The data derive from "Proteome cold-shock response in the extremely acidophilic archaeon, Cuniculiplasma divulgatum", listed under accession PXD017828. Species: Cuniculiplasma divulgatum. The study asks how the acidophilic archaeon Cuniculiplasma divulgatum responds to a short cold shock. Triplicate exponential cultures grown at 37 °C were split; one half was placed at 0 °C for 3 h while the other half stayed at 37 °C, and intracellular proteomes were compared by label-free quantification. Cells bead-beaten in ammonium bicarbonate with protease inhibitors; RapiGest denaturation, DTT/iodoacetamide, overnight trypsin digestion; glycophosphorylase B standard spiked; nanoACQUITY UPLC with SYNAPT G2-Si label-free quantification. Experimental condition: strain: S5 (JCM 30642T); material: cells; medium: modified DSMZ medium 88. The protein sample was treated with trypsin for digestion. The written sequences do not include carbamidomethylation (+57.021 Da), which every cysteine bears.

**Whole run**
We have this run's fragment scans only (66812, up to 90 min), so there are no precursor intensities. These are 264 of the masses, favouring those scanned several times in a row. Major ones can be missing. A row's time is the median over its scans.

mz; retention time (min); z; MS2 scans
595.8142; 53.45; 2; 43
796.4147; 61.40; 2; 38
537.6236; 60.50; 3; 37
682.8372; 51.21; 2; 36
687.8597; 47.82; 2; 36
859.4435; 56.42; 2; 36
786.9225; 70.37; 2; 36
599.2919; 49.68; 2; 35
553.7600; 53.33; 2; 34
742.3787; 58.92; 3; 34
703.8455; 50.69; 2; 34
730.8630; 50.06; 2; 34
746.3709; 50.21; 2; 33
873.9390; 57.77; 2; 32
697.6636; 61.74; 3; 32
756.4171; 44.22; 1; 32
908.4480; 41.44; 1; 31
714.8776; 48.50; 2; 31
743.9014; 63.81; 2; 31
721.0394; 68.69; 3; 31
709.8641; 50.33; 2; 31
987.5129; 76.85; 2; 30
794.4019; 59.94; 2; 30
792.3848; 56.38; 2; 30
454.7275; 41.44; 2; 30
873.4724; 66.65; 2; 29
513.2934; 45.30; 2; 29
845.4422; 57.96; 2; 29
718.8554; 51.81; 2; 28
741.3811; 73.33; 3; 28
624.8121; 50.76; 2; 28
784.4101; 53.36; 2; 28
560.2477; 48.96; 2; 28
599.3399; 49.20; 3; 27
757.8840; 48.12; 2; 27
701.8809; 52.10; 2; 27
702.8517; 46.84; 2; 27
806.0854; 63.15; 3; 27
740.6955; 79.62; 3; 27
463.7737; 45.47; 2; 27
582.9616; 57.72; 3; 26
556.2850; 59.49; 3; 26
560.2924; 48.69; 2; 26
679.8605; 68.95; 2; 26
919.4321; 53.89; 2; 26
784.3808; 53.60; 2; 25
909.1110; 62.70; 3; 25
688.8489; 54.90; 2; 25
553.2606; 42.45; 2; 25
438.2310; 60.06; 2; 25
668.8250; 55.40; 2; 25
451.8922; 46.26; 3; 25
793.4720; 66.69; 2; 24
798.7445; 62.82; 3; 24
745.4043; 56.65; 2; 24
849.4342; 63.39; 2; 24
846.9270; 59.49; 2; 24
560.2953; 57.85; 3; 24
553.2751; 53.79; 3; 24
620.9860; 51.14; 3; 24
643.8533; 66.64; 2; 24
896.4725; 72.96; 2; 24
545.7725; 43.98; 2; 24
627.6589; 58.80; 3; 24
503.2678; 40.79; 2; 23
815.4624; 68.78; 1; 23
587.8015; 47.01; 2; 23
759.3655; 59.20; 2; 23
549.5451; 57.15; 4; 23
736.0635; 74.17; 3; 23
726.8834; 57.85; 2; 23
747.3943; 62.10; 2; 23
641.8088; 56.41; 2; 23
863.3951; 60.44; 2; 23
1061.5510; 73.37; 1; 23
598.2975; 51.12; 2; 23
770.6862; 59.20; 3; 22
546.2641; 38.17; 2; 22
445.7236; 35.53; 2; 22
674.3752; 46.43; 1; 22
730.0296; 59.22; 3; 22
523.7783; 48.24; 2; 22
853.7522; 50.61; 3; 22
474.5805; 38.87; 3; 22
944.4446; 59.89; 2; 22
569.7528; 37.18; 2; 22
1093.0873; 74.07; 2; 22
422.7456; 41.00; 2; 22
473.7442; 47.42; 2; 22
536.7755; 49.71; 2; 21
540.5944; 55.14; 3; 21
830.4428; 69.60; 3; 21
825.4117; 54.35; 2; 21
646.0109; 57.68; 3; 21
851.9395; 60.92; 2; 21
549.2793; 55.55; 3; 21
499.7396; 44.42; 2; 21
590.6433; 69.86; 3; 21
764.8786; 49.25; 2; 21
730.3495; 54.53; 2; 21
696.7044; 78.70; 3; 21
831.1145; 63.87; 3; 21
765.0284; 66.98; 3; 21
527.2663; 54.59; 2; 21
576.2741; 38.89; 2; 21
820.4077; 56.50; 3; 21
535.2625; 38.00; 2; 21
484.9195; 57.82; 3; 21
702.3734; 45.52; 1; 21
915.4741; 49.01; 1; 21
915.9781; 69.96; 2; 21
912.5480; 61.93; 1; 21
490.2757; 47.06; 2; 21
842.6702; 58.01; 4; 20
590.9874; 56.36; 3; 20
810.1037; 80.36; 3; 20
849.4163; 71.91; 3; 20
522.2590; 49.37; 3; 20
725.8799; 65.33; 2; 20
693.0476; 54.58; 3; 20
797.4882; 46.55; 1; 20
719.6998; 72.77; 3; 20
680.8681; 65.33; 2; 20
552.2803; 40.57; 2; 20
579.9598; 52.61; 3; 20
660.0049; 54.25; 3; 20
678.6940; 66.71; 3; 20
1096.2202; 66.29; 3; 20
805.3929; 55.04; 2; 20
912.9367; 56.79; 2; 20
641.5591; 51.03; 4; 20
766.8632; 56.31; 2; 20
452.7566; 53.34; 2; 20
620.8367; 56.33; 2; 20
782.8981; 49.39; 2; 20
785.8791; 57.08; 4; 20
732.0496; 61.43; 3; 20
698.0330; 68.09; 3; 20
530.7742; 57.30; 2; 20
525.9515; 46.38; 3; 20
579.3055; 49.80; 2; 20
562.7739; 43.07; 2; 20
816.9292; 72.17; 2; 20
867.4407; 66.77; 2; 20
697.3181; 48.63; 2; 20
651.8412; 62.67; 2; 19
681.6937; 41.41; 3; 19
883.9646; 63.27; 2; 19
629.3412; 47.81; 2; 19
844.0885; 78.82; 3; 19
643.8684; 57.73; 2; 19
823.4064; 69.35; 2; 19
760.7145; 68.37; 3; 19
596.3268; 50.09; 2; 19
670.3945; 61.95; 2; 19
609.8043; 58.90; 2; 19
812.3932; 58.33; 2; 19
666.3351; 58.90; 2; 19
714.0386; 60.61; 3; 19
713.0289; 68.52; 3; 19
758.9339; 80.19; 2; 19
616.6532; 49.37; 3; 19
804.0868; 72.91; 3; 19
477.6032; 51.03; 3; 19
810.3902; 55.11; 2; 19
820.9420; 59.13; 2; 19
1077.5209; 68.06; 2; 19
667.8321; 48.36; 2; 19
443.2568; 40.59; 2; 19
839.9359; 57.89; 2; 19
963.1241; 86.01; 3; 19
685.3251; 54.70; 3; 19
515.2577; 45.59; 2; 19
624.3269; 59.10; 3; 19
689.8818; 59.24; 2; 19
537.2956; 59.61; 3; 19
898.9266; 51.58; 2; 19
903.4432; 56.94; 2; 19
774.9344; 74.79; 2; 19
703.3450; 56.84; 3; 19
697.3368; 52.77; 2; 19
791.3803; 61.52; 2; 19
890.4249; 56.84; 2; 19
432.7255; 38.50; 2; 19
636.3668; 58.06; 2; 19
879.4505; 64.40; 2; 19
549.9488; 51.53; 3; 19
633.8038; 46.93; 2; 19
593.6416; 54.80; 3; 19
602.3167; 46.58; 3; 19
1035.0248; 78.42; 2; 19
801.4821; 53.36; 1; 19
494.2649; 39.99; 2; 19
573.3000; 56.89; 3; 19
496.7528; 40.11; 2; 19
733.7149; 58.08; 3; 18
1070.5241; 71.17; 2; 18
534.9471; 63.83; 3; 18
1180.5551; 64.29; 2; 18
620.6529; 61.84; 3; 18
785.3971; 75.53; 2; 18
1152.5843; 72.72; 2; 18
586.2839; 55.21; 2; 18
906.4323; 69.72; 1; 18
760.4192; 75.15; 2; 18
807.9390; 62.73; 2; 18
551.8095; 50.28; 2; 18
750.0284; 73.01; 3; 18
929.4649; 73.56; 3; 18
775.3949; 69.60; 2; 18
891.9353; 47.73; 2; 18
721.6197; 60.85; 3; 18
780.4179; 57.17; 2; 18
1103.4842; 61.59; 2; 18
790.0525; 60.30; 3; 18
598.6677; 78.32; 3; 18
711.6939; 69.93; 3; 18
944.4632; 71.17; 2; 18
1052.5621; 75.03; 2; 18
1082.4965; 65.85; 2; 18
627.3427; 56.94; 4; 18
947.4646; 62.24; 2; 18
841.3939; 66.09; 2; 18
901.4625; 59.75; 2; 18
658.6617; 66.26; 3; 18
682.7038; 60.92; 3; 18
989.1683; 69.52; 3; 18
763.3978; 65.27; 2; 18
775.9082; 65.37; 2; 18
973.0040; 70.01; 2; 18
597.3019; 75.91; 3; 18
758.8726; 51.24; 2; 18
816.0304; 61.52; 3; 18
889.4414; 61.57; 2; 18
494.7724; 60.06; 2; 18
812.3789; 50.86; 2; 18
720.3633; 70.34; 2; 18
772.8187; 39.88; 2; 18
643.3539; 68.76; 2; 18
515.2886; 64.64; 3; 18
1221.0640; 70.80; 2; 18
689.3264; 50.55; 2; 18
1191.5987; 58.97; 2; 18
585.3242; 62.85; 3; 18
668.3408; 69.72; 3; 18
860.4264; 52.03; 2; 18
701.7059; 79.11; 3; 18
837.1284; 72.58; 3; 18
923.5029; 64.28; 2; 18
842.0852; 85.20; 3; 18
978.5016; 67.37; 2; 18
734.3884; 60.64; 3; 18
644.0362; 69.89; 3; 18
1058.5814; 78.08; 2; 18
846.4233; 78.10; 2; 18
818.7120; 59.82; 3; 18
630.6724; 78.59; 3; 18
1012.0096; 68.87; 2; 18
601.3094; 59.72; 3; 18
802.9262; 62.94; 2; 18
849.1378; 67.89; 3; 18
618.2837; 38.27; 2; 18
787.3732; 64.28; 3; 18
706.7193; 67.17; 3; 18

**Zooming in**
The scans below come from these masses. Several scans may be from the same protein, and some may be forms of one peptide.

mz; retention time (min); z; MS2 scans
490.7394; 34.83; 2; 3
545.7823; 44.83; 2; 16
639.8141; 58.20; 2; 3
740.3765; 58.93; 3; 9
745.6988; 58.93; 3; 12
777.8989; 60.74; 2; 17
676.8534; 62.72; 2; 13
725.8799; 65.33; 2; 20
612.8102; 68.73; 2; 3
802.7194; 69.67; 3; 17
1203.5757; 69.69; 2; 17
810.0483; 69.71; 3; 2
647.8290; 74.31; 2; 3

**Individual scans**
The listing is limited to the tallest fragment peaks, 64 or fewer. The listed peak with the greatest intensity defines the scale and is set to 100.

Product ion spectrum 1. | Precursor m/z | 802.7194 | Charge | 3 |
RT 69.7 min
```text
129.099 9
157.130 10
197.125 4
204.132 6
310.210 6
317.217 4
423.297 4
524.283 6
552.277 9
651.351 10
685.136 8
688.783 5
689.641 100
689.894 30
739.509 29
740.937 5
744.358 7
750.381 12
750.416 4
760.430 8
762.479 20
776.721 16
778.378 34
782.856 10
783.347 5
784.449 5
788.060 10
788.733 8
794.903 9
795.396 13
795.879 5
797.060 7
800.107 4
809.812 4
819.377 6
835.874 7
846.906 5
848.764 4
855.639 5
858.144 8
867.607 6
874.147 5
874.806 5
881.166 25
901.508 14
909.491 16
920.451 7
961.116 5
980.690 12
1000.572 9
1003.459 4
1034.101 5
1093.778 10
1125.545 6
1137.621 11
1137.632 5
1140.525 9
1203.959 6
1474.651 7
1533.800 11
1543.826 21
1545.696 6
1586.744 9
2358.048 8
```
Plausible peptides:
  IATDSLQIFGGYGYTTDLDAER (confidence 60%)
Ions assigned:
782.856  y14++
797.060  precursor-NH3+++
819.377  y7
1003.459  y18++
1140.525  y10

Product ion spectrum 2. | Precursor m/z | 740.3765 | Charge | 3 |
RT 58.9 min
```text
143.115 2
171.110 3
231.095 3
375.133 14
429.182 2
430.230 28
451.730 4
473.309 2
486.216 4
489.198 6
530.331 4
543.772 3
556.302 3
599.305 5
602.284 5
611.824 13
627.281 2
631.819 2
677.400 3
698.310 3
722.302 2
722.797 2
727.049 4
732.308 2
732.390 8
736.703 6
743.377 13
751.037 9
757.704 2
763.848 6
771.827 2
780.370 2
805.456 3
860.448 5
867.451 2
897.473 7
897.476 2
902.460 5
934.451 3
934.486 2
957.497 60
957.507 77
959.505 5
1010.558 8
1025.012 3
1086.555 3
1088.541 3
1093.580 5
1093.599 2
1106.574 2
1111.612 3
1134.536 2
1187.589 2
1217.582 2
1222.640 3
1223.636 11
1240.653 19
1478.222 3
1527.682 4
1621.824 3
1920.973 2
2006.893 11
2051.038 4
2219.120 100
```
Plausible peptides:
  VAEGEIGGLALTEPGAGSDAAAIK + a sodium ion in place of a proton (+21.982 Da) (site open) (confidence 40%)
Ions assigned:
143.115  a2
171.110  b2
473.309  y5
486.216  b5
599.305  b6
732.390  y8
860.448  y10
867.451  y19++
897.473  b10
957.497  y11
1010.558  b11
1025.012  y22++
1093.580  b12-H2O
1111.612  b12
2219.120  precursor

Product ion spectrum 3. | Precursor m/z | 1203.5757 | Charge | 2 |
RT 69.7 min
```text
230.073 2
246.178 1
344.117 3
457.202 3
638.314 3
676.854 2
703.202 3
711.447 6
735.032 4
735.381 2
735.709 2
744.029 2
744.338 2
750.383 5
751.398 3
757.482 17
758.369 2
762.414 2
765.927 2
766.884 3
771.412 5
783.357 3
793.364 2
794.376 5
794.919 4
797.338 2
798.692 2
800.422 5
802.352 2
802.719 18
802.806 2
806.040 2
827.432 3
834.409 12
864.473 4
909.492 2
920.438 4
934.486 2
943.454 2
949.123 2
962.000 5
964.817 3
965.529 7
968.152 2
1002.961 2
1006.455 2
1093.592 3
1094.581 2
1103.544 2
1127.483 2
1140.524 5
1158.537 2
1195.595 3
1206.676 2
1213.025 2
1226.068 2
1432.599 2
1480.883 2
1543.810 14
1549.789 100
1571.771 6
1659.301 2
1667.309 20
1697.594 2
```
Plausible peptides:
  IATDSLQIFGGYGYTTDLDAER (confidence 60%)
Ions assigned:
802.352  y7-NH3
920.438  y8
1140.524  y10

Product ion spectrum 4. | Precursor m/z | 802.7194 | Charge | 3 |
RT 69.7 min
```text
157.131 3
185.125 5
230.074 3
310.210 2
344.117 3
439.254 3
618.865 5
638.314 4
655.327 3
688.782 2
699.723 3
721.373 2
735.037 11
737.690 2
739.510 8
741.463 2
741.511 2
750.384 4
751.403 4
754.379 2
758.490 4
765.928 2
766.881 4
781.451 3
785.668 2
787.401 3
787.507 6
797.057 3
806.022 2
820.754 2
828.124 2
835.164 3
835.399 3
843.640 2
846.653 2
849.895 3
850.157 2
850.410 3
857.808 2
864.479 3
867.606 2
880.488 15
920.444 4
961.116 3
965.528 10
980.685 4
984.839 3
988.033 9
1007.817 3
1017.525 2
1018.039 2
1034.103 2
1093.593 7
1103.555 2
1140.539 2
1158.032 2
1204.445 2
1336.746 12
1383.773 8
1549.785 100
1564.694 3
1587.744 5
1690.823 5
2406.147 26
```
Plausible peptides:
  IATDSLQIFGGYGYTTDLDAER (confidence 90%)
Ions assigned:
157.131  a2
185.125  b2
797.057  precursor-NH3+++
920.444  y8
1103.555  b11
1140.539  y10
1564.694  y14
1587.744  b15

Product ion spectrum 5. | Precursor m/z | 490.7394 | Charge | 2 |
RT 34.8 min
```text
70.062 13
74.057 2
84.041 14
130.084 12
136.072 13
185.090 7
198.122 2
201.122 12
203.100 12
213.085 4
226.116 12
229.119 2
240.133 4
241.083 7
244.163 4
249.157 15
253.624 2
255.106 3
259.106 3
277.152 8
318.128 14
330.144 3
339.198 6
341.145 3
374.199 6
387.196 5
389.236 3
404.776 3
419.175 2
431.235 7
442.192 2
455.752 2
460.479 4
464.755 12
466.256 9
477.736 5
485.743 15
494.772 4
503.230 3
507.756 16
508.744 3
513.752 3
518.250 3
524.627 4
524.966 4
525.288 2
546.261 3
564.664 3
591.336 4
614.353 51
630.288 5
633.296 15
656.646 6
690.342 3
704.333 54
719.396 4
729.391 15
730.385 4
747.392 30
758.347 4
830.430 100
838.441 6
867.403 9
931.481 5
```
Plausible peptides:
  LYASDAANR (confidence 90%)
Ions assigned:
249.157  a2
277.152  b2
431.235  y4
546.261  y5
633.296  y6
704.333  y7
867.403  y8

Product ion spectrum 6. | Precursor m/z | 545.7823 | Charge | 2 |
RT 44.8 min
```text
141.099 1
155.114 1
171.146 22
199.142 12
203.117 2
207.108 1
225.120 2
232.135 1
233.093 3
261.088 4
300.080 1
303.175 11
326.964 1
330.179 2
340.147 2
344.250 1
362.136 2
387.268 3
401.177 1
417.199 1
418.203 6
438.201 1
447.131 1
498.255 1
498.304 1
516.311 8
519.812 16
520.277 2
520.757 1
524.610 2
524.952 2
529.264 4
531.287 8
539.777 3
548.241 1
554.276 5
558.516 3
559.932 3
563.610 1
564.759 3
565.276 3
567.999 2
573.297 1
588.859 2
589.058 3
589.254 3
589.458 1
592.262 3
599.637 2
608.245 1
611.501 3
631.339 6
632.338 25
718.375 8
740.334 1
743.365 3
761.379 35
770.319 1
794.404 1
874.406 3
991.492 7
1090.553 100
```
Plausible peptides:
  VVMETLDAGR (confidence 99%)
Ions assigned:
171.146  a2
199.142  b2
303.175  y3
330.179  b3
362.136  internal MET
401.177  y4-NH3
418.203  y4
438.201  y8-NH3++
531.287  y5
632.338  y6
743.365  y7-H2O
761.379  y7
874.406  y8-H2O
991.492  y9
1090.553  precursor

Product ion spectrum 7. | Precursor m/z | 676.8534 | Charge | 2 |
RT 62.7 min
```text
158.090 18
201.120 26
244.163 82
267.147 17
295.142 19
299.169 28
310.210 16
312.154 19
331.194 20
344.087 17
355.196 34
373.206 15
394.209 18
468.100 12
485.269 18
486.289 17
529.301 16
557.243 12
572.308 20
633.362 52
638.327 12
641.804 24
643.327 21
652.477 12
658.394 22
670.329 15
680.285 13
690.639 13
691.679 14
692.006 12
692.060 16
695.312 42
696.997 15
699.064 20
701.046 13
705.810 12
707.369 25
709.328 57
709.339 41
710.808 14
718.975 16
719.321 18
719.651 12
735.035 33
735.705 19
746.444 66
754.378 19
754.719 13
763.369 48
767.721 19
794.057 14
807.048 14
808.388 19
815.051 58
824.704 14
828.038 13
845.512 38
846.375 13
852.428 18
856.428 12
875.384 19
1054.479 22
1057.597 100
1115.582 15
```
Plausible peptides:
  FFVVDVVTDPSK (confidence 90%)
Ions assigned:
267.147  a2
295.142  b2
331.194  y3
373.206  y7++
394.209  b3
707.369  b6

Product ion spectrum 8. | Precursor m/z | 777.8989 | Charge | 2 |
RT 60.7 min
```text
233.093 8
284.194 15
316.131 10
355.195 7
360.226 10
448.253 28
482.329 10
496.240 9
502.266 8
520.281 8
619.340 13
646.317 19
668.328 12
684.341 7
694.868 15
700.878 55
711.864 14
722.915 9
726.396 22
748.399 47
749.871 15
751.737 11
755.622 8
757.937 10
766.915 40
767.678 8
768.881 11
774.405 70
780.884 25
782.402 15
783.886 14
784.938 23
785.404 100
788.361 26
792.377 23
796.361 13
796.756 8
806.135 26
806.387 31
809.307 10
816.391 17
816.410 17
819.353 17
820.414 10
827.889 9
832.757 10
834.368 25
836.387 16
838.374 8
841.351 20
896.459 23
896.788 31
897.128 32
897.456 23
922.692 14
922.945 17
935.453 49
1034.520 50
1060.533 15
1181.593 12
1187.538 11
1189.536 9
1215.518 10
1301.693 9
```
Plausible peptides:
  GITTFVVDSDAPGFK isolated at M+1 (confidence 90%)
Ions assigned:
355.195  b4-H2O
448.253  y4
502.266  b5-H2O
520.281  b5
768.881  precursor-NH3++
819.353  y8-NH3
836.387  y8
935.453  y9
1034.520  y10
1181.593  y11

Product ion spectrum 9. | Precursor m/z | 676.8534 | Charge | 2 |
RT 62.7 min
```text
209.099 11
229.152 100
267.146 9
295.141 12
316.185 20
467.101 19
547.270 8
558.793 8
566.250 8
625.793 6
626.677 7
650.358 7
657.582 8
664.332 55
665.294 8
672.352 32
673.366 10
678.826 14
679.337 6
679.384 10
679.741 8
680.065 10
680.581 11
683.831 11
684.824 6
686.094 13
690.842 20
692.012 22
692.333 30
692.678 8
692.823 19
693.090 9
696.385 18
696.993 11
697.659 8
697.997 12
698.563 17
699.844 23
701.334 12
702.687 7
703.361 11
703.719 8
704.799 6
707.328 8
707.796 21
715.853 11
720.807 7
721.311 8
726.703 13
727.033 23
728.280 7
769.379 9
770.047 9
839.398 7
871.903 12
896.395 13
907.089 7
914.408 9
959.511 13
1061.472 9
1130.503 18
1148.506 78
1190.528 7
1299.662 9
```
Plausible peptides:
  FFVVDVVTDPSK (confidence 90%)
Ions assigned:
267.146  a2
295.141  b2
547.270  y5
959.511  y9

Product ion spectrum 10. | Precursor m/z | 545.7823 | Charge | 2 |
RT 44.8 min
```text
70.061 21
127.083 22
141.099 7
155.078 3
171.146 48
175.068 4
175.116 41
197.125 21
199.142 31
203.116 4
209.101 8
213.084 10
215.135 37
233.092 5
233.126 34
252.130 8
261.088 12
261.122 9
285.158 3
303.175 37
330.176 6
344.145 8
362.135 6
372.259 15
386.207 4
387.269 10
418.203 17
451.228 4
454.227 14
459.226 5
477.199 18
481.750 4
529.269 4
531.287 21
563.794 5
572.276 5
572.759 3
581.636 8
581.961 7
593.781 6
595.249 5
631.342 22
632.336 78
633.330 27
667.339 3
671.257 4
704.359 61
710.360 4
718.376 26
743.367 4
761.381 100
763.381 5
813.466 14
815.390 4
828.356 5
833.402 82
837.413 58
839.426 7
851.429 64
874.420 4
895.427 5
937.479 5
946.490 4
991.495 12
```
Same precursor as scan 6 and at about the same time. Shared peaks include that scan's b2, y3, y4, y5, y6, y7 and y9.
Plausible peptides:
  VVMETLDAGR (confidence 99%)
Ions assigned:
171.146  a2
175.116  y1
199.142  b2
303.175  y3
362.135  internal MET
418.203  y4
459.226  b4
531.287  y5
632.336  y6
743.367  y7-H2O
761.381  y7
874.420  y8-H2O
991.495  y9

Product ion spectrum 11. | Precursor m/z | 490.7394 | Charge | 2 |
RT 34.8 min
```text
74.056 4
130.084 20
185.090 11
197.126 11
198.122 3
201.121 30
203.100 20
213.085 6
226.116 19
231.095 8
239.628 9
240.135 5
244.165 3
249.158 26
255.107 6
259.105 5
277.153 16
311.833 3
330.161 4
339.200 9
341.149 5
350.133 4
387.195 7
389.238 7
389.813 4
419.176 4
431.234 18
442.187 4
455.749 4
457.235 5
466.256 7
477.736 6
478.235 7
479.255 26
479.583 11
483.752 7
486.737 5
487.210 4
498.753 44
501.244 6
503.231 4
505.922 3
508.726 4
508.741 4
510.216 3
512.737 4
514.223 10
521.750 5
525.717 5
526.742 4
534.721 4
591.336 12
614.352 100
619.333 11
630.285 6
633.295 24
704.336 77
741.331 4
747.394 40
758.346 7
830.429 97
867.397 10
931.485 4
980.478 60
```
The same precursor as scan 5 and at about the same time. Shared peaks include that scan's b2, y4, y6, y7 and y8.
Plausible peptides:
  LYASDAANR (confidence 90%)
Ions assigned:
249.158  a2
277.153  b2
431.234  y4
633.295  y6
704.336  y7
867.397  y8
980.478  precursor

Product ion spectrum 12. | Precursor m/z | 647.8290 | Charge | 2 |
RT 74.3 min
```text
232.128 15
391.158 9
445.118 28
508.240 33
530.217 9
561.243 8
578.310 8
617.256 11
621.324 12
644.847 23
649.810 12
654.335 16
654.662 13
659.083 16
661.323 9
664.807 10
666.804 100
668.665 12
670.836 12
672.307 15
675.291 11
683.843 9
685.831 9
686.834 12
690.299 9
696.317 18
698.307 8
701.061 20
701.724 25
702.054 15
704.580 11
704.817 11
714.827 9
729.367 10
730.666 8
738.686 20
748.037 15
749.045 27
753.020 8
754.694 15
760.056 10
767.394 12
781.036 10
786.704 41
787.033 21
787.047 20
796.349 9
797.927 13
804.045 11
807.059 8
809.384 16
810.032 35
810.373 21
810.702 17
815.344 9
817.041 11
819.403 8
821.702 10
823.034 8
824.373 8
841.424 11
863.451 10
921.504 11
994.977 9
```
Plausible peptides:
  GSSTVELIFENV (confidence 85%)
Ions assigned:
232.128  y2
508.240  y4
621.324  y5
863.451  y7

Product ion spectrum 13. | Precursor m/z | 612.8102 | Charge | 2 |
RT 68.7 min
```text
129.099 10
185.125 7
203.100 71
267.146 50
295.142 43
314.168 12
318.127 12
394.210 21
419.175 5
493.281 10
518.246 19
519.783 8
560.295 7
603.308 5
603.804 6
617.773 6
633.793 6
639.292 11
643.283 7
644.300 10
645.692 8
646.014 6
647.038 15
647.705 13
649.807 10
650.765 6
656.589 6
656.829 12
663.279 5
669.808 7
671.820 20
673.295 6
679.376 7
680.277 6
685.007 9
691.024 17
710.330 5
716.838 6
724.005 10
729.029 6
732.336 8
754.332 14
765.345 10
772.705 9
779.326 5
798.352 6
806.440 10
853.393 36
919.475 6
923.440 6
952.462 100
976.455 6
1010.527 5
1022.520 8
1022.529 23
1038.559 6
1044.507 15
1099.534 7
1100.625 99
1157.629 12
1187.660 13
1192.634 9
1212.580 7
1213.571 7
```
Plausible peptides:
  FFVVDVVTDPS (confidence 99%)
Ions assigned:
203.100  y2
267.146  a2
295.142  b2
314.168  internal VVD
318.127  y3
394.210  b3
419.175  y4
493.281  b4
518.246  y5
603.804  precursor-H2O++
732.336  y7
806.440  b7
1022.520  b9

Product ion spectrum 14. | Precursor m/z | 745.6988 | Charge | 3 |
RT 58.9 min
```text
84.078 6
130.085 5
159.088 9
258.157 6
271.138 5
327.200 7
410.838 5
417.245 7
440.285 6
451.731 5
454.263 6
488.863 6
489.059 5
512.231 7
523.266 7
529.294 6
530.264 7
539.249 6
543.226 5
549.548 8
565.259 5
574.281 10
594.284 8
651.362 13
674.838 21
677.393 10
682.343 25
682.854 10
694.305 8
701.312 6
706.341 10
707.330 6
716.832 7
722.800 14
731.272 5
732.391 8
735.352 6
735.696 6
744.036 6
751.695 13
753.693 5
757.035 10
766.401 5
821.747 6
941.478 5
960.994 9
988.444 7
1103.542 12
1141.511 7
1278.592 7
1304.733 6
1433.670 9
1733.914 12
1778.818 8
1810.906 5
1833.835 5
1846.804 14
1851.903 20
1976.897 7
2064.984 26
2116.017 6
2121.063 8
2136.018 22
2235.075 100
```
Plausible peptides:
  VAEGEIGGLALTEPGAGSDAAAIK and a calcium ion in place of two protons (+37.947 Da), position not fixed by the fragments (confidence 40%)
Ions assigned:
130.085  y1-NH3
732.391  y8
1278.592  b13
1833.835  b20
2064.984  y22
2136.018  y23
2235.075  precursor

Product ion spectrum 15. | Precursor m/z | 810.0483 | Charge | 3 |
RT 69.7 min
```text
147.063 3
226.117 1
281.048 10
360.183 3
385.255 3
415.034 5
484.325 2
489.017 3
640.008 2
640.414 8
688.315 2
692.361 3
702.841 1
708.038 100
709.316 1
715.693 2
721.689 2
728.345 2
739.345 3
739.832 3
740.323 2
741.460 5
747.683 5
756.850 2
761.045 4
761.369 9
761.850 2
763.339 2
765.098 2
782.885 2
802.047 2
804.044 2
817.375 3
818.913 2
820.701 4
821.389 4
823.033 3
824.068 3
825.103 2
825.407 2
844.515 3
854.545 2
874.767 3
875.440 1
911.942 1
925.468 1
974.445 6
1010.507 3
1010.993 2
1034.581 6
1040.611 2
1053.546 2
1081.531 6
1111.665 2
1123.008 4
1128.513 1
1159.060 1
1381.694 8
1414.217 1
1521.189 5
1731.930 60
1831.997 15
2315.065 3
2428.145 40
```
Plausible peptides:
  IATDSLQIFGGYGYTTDLDAER and a sodium ion in place of a proton (+21.982 Da), position not fixed by the fragments (confidence 40%)
  YM[Oxidation]ADHQWASNTFEKLSENLK (confidence 15%)
The evidence is split between these peptides.
Ions assigned, taking the likeliest candidate:
740.323  y6
804.044  precursor-H2O+++
2315.065  y21

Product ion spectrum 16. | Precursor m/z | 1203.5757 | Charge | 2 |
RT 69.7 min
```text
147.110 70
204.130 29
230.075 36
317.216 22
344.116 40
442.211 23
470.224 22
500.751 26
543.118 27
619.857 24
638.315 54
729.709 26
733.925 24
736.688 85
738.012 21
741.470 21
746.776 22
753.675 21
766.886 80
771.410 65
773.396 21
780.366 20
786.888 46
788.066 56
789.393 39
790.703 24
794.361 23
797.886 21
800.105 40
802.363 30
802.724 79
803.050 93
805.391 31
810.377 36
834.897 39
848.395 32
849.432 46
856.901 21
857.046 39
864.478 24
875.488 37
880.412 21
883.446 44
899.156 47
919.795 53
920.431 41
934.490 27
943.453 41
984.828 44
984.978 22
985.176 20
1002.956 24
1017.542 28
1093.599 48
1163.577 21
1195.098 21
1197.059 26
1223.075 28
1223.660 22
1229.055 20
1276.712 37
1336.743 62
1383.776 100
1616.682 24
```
Plausible peptides:
  IATDSLQIFGGYGYTTDLDAER (confidence 60%)
Ions assigned:
470.224  b5-H2O
802.363  y7-NH3
920.431  y8

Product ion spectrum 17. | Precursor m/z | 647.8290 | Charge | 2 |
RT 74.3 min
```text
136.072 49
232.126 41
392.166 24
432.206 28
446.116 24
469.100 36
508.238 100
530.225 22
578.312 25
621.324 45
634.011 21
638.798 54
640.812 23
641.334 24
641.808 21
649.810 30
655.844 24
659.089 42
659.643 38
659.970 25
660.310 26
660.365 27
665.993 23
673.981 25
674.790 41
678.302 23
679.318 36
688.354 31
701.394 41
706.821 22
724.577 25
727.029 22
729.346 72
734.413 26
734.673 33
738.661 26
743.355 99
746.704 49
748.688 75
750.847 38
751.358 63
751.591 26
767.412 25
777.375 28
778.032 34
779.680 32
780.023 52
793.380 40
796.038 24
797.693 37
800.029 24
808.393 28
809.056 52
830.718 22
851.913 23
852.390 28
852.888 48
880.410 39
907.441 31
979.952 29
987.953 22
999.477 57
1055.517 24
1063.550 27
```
The same precursor as scan 12 and at about the same time. The peaks in common include that scan's y2, y4 and y5.
Plausible peptides:
  GSSTVELIFENV (confidence 55%)
Ions assigned:
232.126  y2
432.206  b5
508.238  y4
621.324  y5
734.413  y6
1063.550  b10

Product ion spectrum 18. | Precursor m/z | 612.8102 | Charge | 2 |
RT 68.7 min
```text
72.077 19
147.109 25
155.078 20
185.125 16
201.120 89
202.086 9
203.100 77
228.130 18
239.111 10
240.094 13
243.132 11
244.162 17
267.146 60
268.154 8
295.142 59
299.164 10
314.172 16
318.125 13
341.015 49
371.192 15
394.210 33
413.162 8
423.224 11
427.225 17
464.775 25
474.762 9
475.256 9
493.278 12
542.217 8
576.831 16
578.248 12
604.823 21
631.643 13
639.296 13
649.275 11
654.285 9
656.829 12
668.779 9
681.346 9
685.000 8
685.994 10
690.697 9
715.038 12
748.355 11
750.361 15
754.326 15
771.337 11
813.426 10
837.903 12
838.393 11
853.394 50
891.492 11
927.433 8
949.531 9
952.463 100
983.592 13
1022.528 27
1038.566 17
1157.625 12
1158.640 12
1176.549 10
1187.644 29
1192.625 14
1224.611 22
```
Same precursor as scan 13 and at about the same time. Shared peaks include scan 13's b2, b3, b4, b9, y2 and y3.
Plausible peptides:
  FFVVDVVTDPS (confidence 98%)
Ions assigned:
203.100  y2
267.146  a2
295.142  b2
318.125  y3
394.210  b3
493.278  b4
1022.528  b9
1224.611  precursor

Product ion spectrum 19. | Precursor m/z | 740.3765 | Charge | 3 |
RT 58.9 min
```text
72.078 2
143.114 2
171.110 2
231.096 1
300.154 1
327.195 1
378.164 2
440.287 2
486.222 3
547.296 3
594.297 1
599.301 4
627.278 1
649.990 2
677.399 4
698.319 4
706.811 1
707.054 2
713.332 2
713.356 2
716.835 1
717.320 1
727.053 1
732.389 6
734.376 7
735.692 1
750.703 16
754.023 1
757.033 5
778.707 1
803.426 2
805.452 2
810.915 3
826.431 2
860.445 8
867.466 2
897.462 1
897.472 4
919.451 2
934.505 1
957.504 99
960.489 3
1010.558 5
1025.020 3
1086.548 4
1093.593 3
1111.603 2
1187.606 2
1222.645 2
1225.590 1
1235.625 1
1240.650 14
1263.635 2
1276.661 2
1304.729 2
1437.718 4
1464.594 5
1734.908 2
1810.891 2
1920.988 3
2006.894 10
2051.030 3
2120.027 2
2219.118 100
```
Plausible peptides:
  VAEGEIGGLALTEPGAGSDAAAIK and a sodium ion in place of a proton (+21.982 Da), position not fixed by the fragments (confidence 90%)
Ions assigned:
171.110  b2
300.154  b3
486.222  b5
599.301  b6
713.356  b8
732.389  y8
734.376  precursor-H2O+++
803.426  y9
810.915  y18++
826.431  b9
860.445  y10
867.466  y19++
897.472  b10
957.504  y11
960.489  y21++
1010.558  b11
1025.020  y22++
1093.593  b12-H2O
1111.603  b12
2120.027  y23
2219.118  precursor

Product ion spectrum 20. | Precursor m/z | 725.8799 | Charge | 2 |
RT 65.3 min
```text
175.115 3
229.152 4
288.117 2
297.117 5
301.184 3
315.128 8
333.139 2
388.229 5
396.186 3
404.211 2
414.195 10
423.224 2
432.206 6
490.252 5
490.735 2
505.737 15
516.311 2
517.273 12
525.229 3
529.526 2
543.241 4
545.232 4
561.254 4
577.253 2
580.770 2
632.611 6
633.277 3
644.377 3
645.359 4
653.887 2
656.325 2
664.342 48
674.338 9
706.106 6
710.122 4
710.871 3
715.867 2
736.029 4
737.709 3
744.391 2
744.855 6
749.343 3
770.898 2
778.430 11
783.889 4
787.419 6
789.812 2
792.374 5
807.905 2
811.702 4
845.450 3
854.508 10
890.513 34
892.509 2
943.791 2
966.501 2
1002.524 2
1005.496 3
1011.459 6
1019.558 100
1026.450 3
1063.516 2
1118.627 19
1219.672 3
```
Against scan 12, the neutral mass is about 156.10 Da heavier. Shifted by that mass: scan 12's y2 to 388.229 (y3 here), y4 to 664.342 (y5 here), y7 to 1019.558 (y8 here).
Plausible peptides:
  GSSTVELIFENVR (confidence 99%)
Ions assigned:
315.128  b4-H2O
333.139  b4
388.229  y3
404.211  a5
414.195  b5-H2O
432.206  b5
517.273  y4
543.241  b6-H2O
561.254  b6
656.325  b7-H2O
664.342  y5
674.338  b7
787.419  b8
890.513  y7
1002.524  y8-NH3
1019.558  y8
1063.516  b10
1118.627  y9
1219.672  y10

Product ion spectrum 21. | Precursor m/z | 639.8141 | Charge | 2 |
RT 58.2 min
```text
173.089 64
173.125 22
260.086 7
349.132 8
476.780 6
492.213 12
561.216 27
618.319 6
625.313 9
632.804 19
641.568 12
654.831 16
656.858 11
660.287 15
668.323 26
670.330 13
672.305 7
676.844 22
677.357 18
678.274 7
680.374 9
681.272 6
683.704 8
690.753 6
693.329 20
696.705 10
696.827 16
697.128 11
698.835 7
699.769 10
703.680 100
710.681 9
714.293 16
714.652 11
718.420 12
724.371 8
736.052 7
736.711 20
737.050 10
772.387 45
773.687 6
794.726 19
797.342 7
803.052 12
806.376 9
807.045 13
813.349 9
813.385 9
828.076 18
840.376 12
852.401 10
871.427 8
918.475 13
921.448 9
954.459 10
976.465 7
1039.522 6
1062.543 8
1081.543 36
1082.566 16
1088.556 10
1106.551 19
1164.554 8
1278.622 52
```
Plausible peptides:
  GITTFVVDSDAPG (confidence 60%)
Ions assigned:
173.089  y2
561.216  y6
660.287  y7
718.420  b7
1106.551  b11
1278.622  precursor

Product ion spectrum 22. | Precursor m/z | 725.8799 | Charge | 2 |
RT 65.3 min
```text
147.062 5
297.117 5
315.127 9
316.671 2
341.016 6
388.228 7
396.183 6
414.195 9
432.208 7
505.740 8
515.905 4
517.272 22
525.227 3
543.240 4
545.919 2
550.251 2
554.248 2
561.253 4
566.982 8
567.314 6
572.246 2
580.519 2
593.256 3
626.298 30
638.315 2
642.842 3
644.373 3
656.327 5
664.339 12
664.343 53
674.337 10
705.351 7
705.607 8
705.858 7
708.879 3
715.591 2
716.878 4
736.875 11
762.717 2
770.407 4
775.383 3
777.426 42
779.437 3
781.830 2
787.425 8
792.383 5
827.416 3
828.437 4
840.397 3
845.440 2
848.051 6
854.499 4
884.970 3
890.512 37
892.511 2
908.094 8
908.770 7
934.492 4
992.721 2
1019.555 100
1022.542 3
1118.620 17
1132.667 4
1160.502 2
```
Same precursor as scan 20 and at about the same time. Recurring here: scan 20's b7, b8, y3, y4, y5, y7, y8 and y9.
Plausible peptides:
  GSSTVELIFENVR (confidence 99%)
Ions assigned:
315.127  b4-H2O
388.228  y3
414.195  b5-H2O
432.208  b5
517.272  y4
543.240  b6-H2O
561.253  b6
656.327  b7-H2O
664.343  y5
674.337  b7
716.878  precursor-H2O++
777.426  y6
787.425  b8
890.512  y7
934.492  b9
1019.555  y8
1118.620  y9

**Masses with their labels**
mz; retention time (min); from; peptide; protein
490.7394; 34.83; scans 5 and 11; LYASDAANR; Acyl-CoA dehydrogenase (A0A1N5WD17)
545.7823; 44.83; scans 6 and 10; VVMETLDAGR; Acyl-CoA dehydrogenase (A0A1N5WD17)
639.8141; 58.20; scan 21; GITTFVVDSDAPG (uncertain); Acyl-CoA dehydrogenase (A0A1N5WD17), if the peptide is right
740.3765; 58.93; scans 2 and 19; VAEGEIGGLALTEPGAGSDAAAIK + a sodium ion in place of a proton (+21.982 Da) (site open); Acyl-CoA dehydrogenase (A0A1N5WD17)
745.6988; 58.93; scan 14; VAEGEIGGLALTEPGAGSDAAAIK with a calcium ion in place of two protons (+37.947 Da); the site is not settled (only a guess); Acyl-CoA dehydrogenase (A0A1N5WD17), if the peptide is right
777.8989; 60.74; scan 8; GITTFVVDSDAPGFK isolated at M+1; Acyl-CoA dehydrogenase (A0A1N5WD17)
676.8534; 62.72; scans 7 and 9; FFVVDVVTDPSK; Acyl-CoA dehydrogenase (A0A1N5WD17)
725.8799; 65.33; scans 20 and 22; GSSTVELIFENVR; Acyl-CoA dehydrogenase (A0A1N5WD17)
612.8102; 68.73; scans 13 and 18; FFVVDVVTDPS; Acyl-CoA dehydrogenase (A0A1N5WD17)
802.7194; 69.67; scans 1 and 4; IATDSLQIFGGYGYTTDLDAER; Acyl-CoA dehydrogenase (A0A1N5WD17)
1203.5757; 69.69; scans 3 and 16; IATDSLQIFGGYGYTTDLDAER (uncertain); Acyl-CoA dehydrogenase (A0A1N5WD17), if the peptide is right
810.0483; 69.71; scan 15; IATDSLQIFGGYGYTTDLDAER with a sodium ion in place of a proton (+21.982 Da); the site is not settled (only a guess); Acyl-CoA dehydrogenase (A0A1N5WD17), if the peptide is right
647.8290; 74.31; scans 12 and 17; GSSTVELIFENV; Acyl-CoA dehydrogenase (A0A1N5WD17)

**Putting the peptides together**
- Scans 4, 5, 6, 7, 8, 9, 10, 11, 12, 13, 18, 19, 20 and 22: 9 peptides of Acyl-CoA dehydrogenase (CSP5_1741, A0A1N5WD17). These scans cover residues 113-136, 163-174, 178-192, 204-216, 232-241 and 319-349 of its 381 residues. Scans 1, 2, 3, 14, 15, 16, 17 and 21 may belong here too.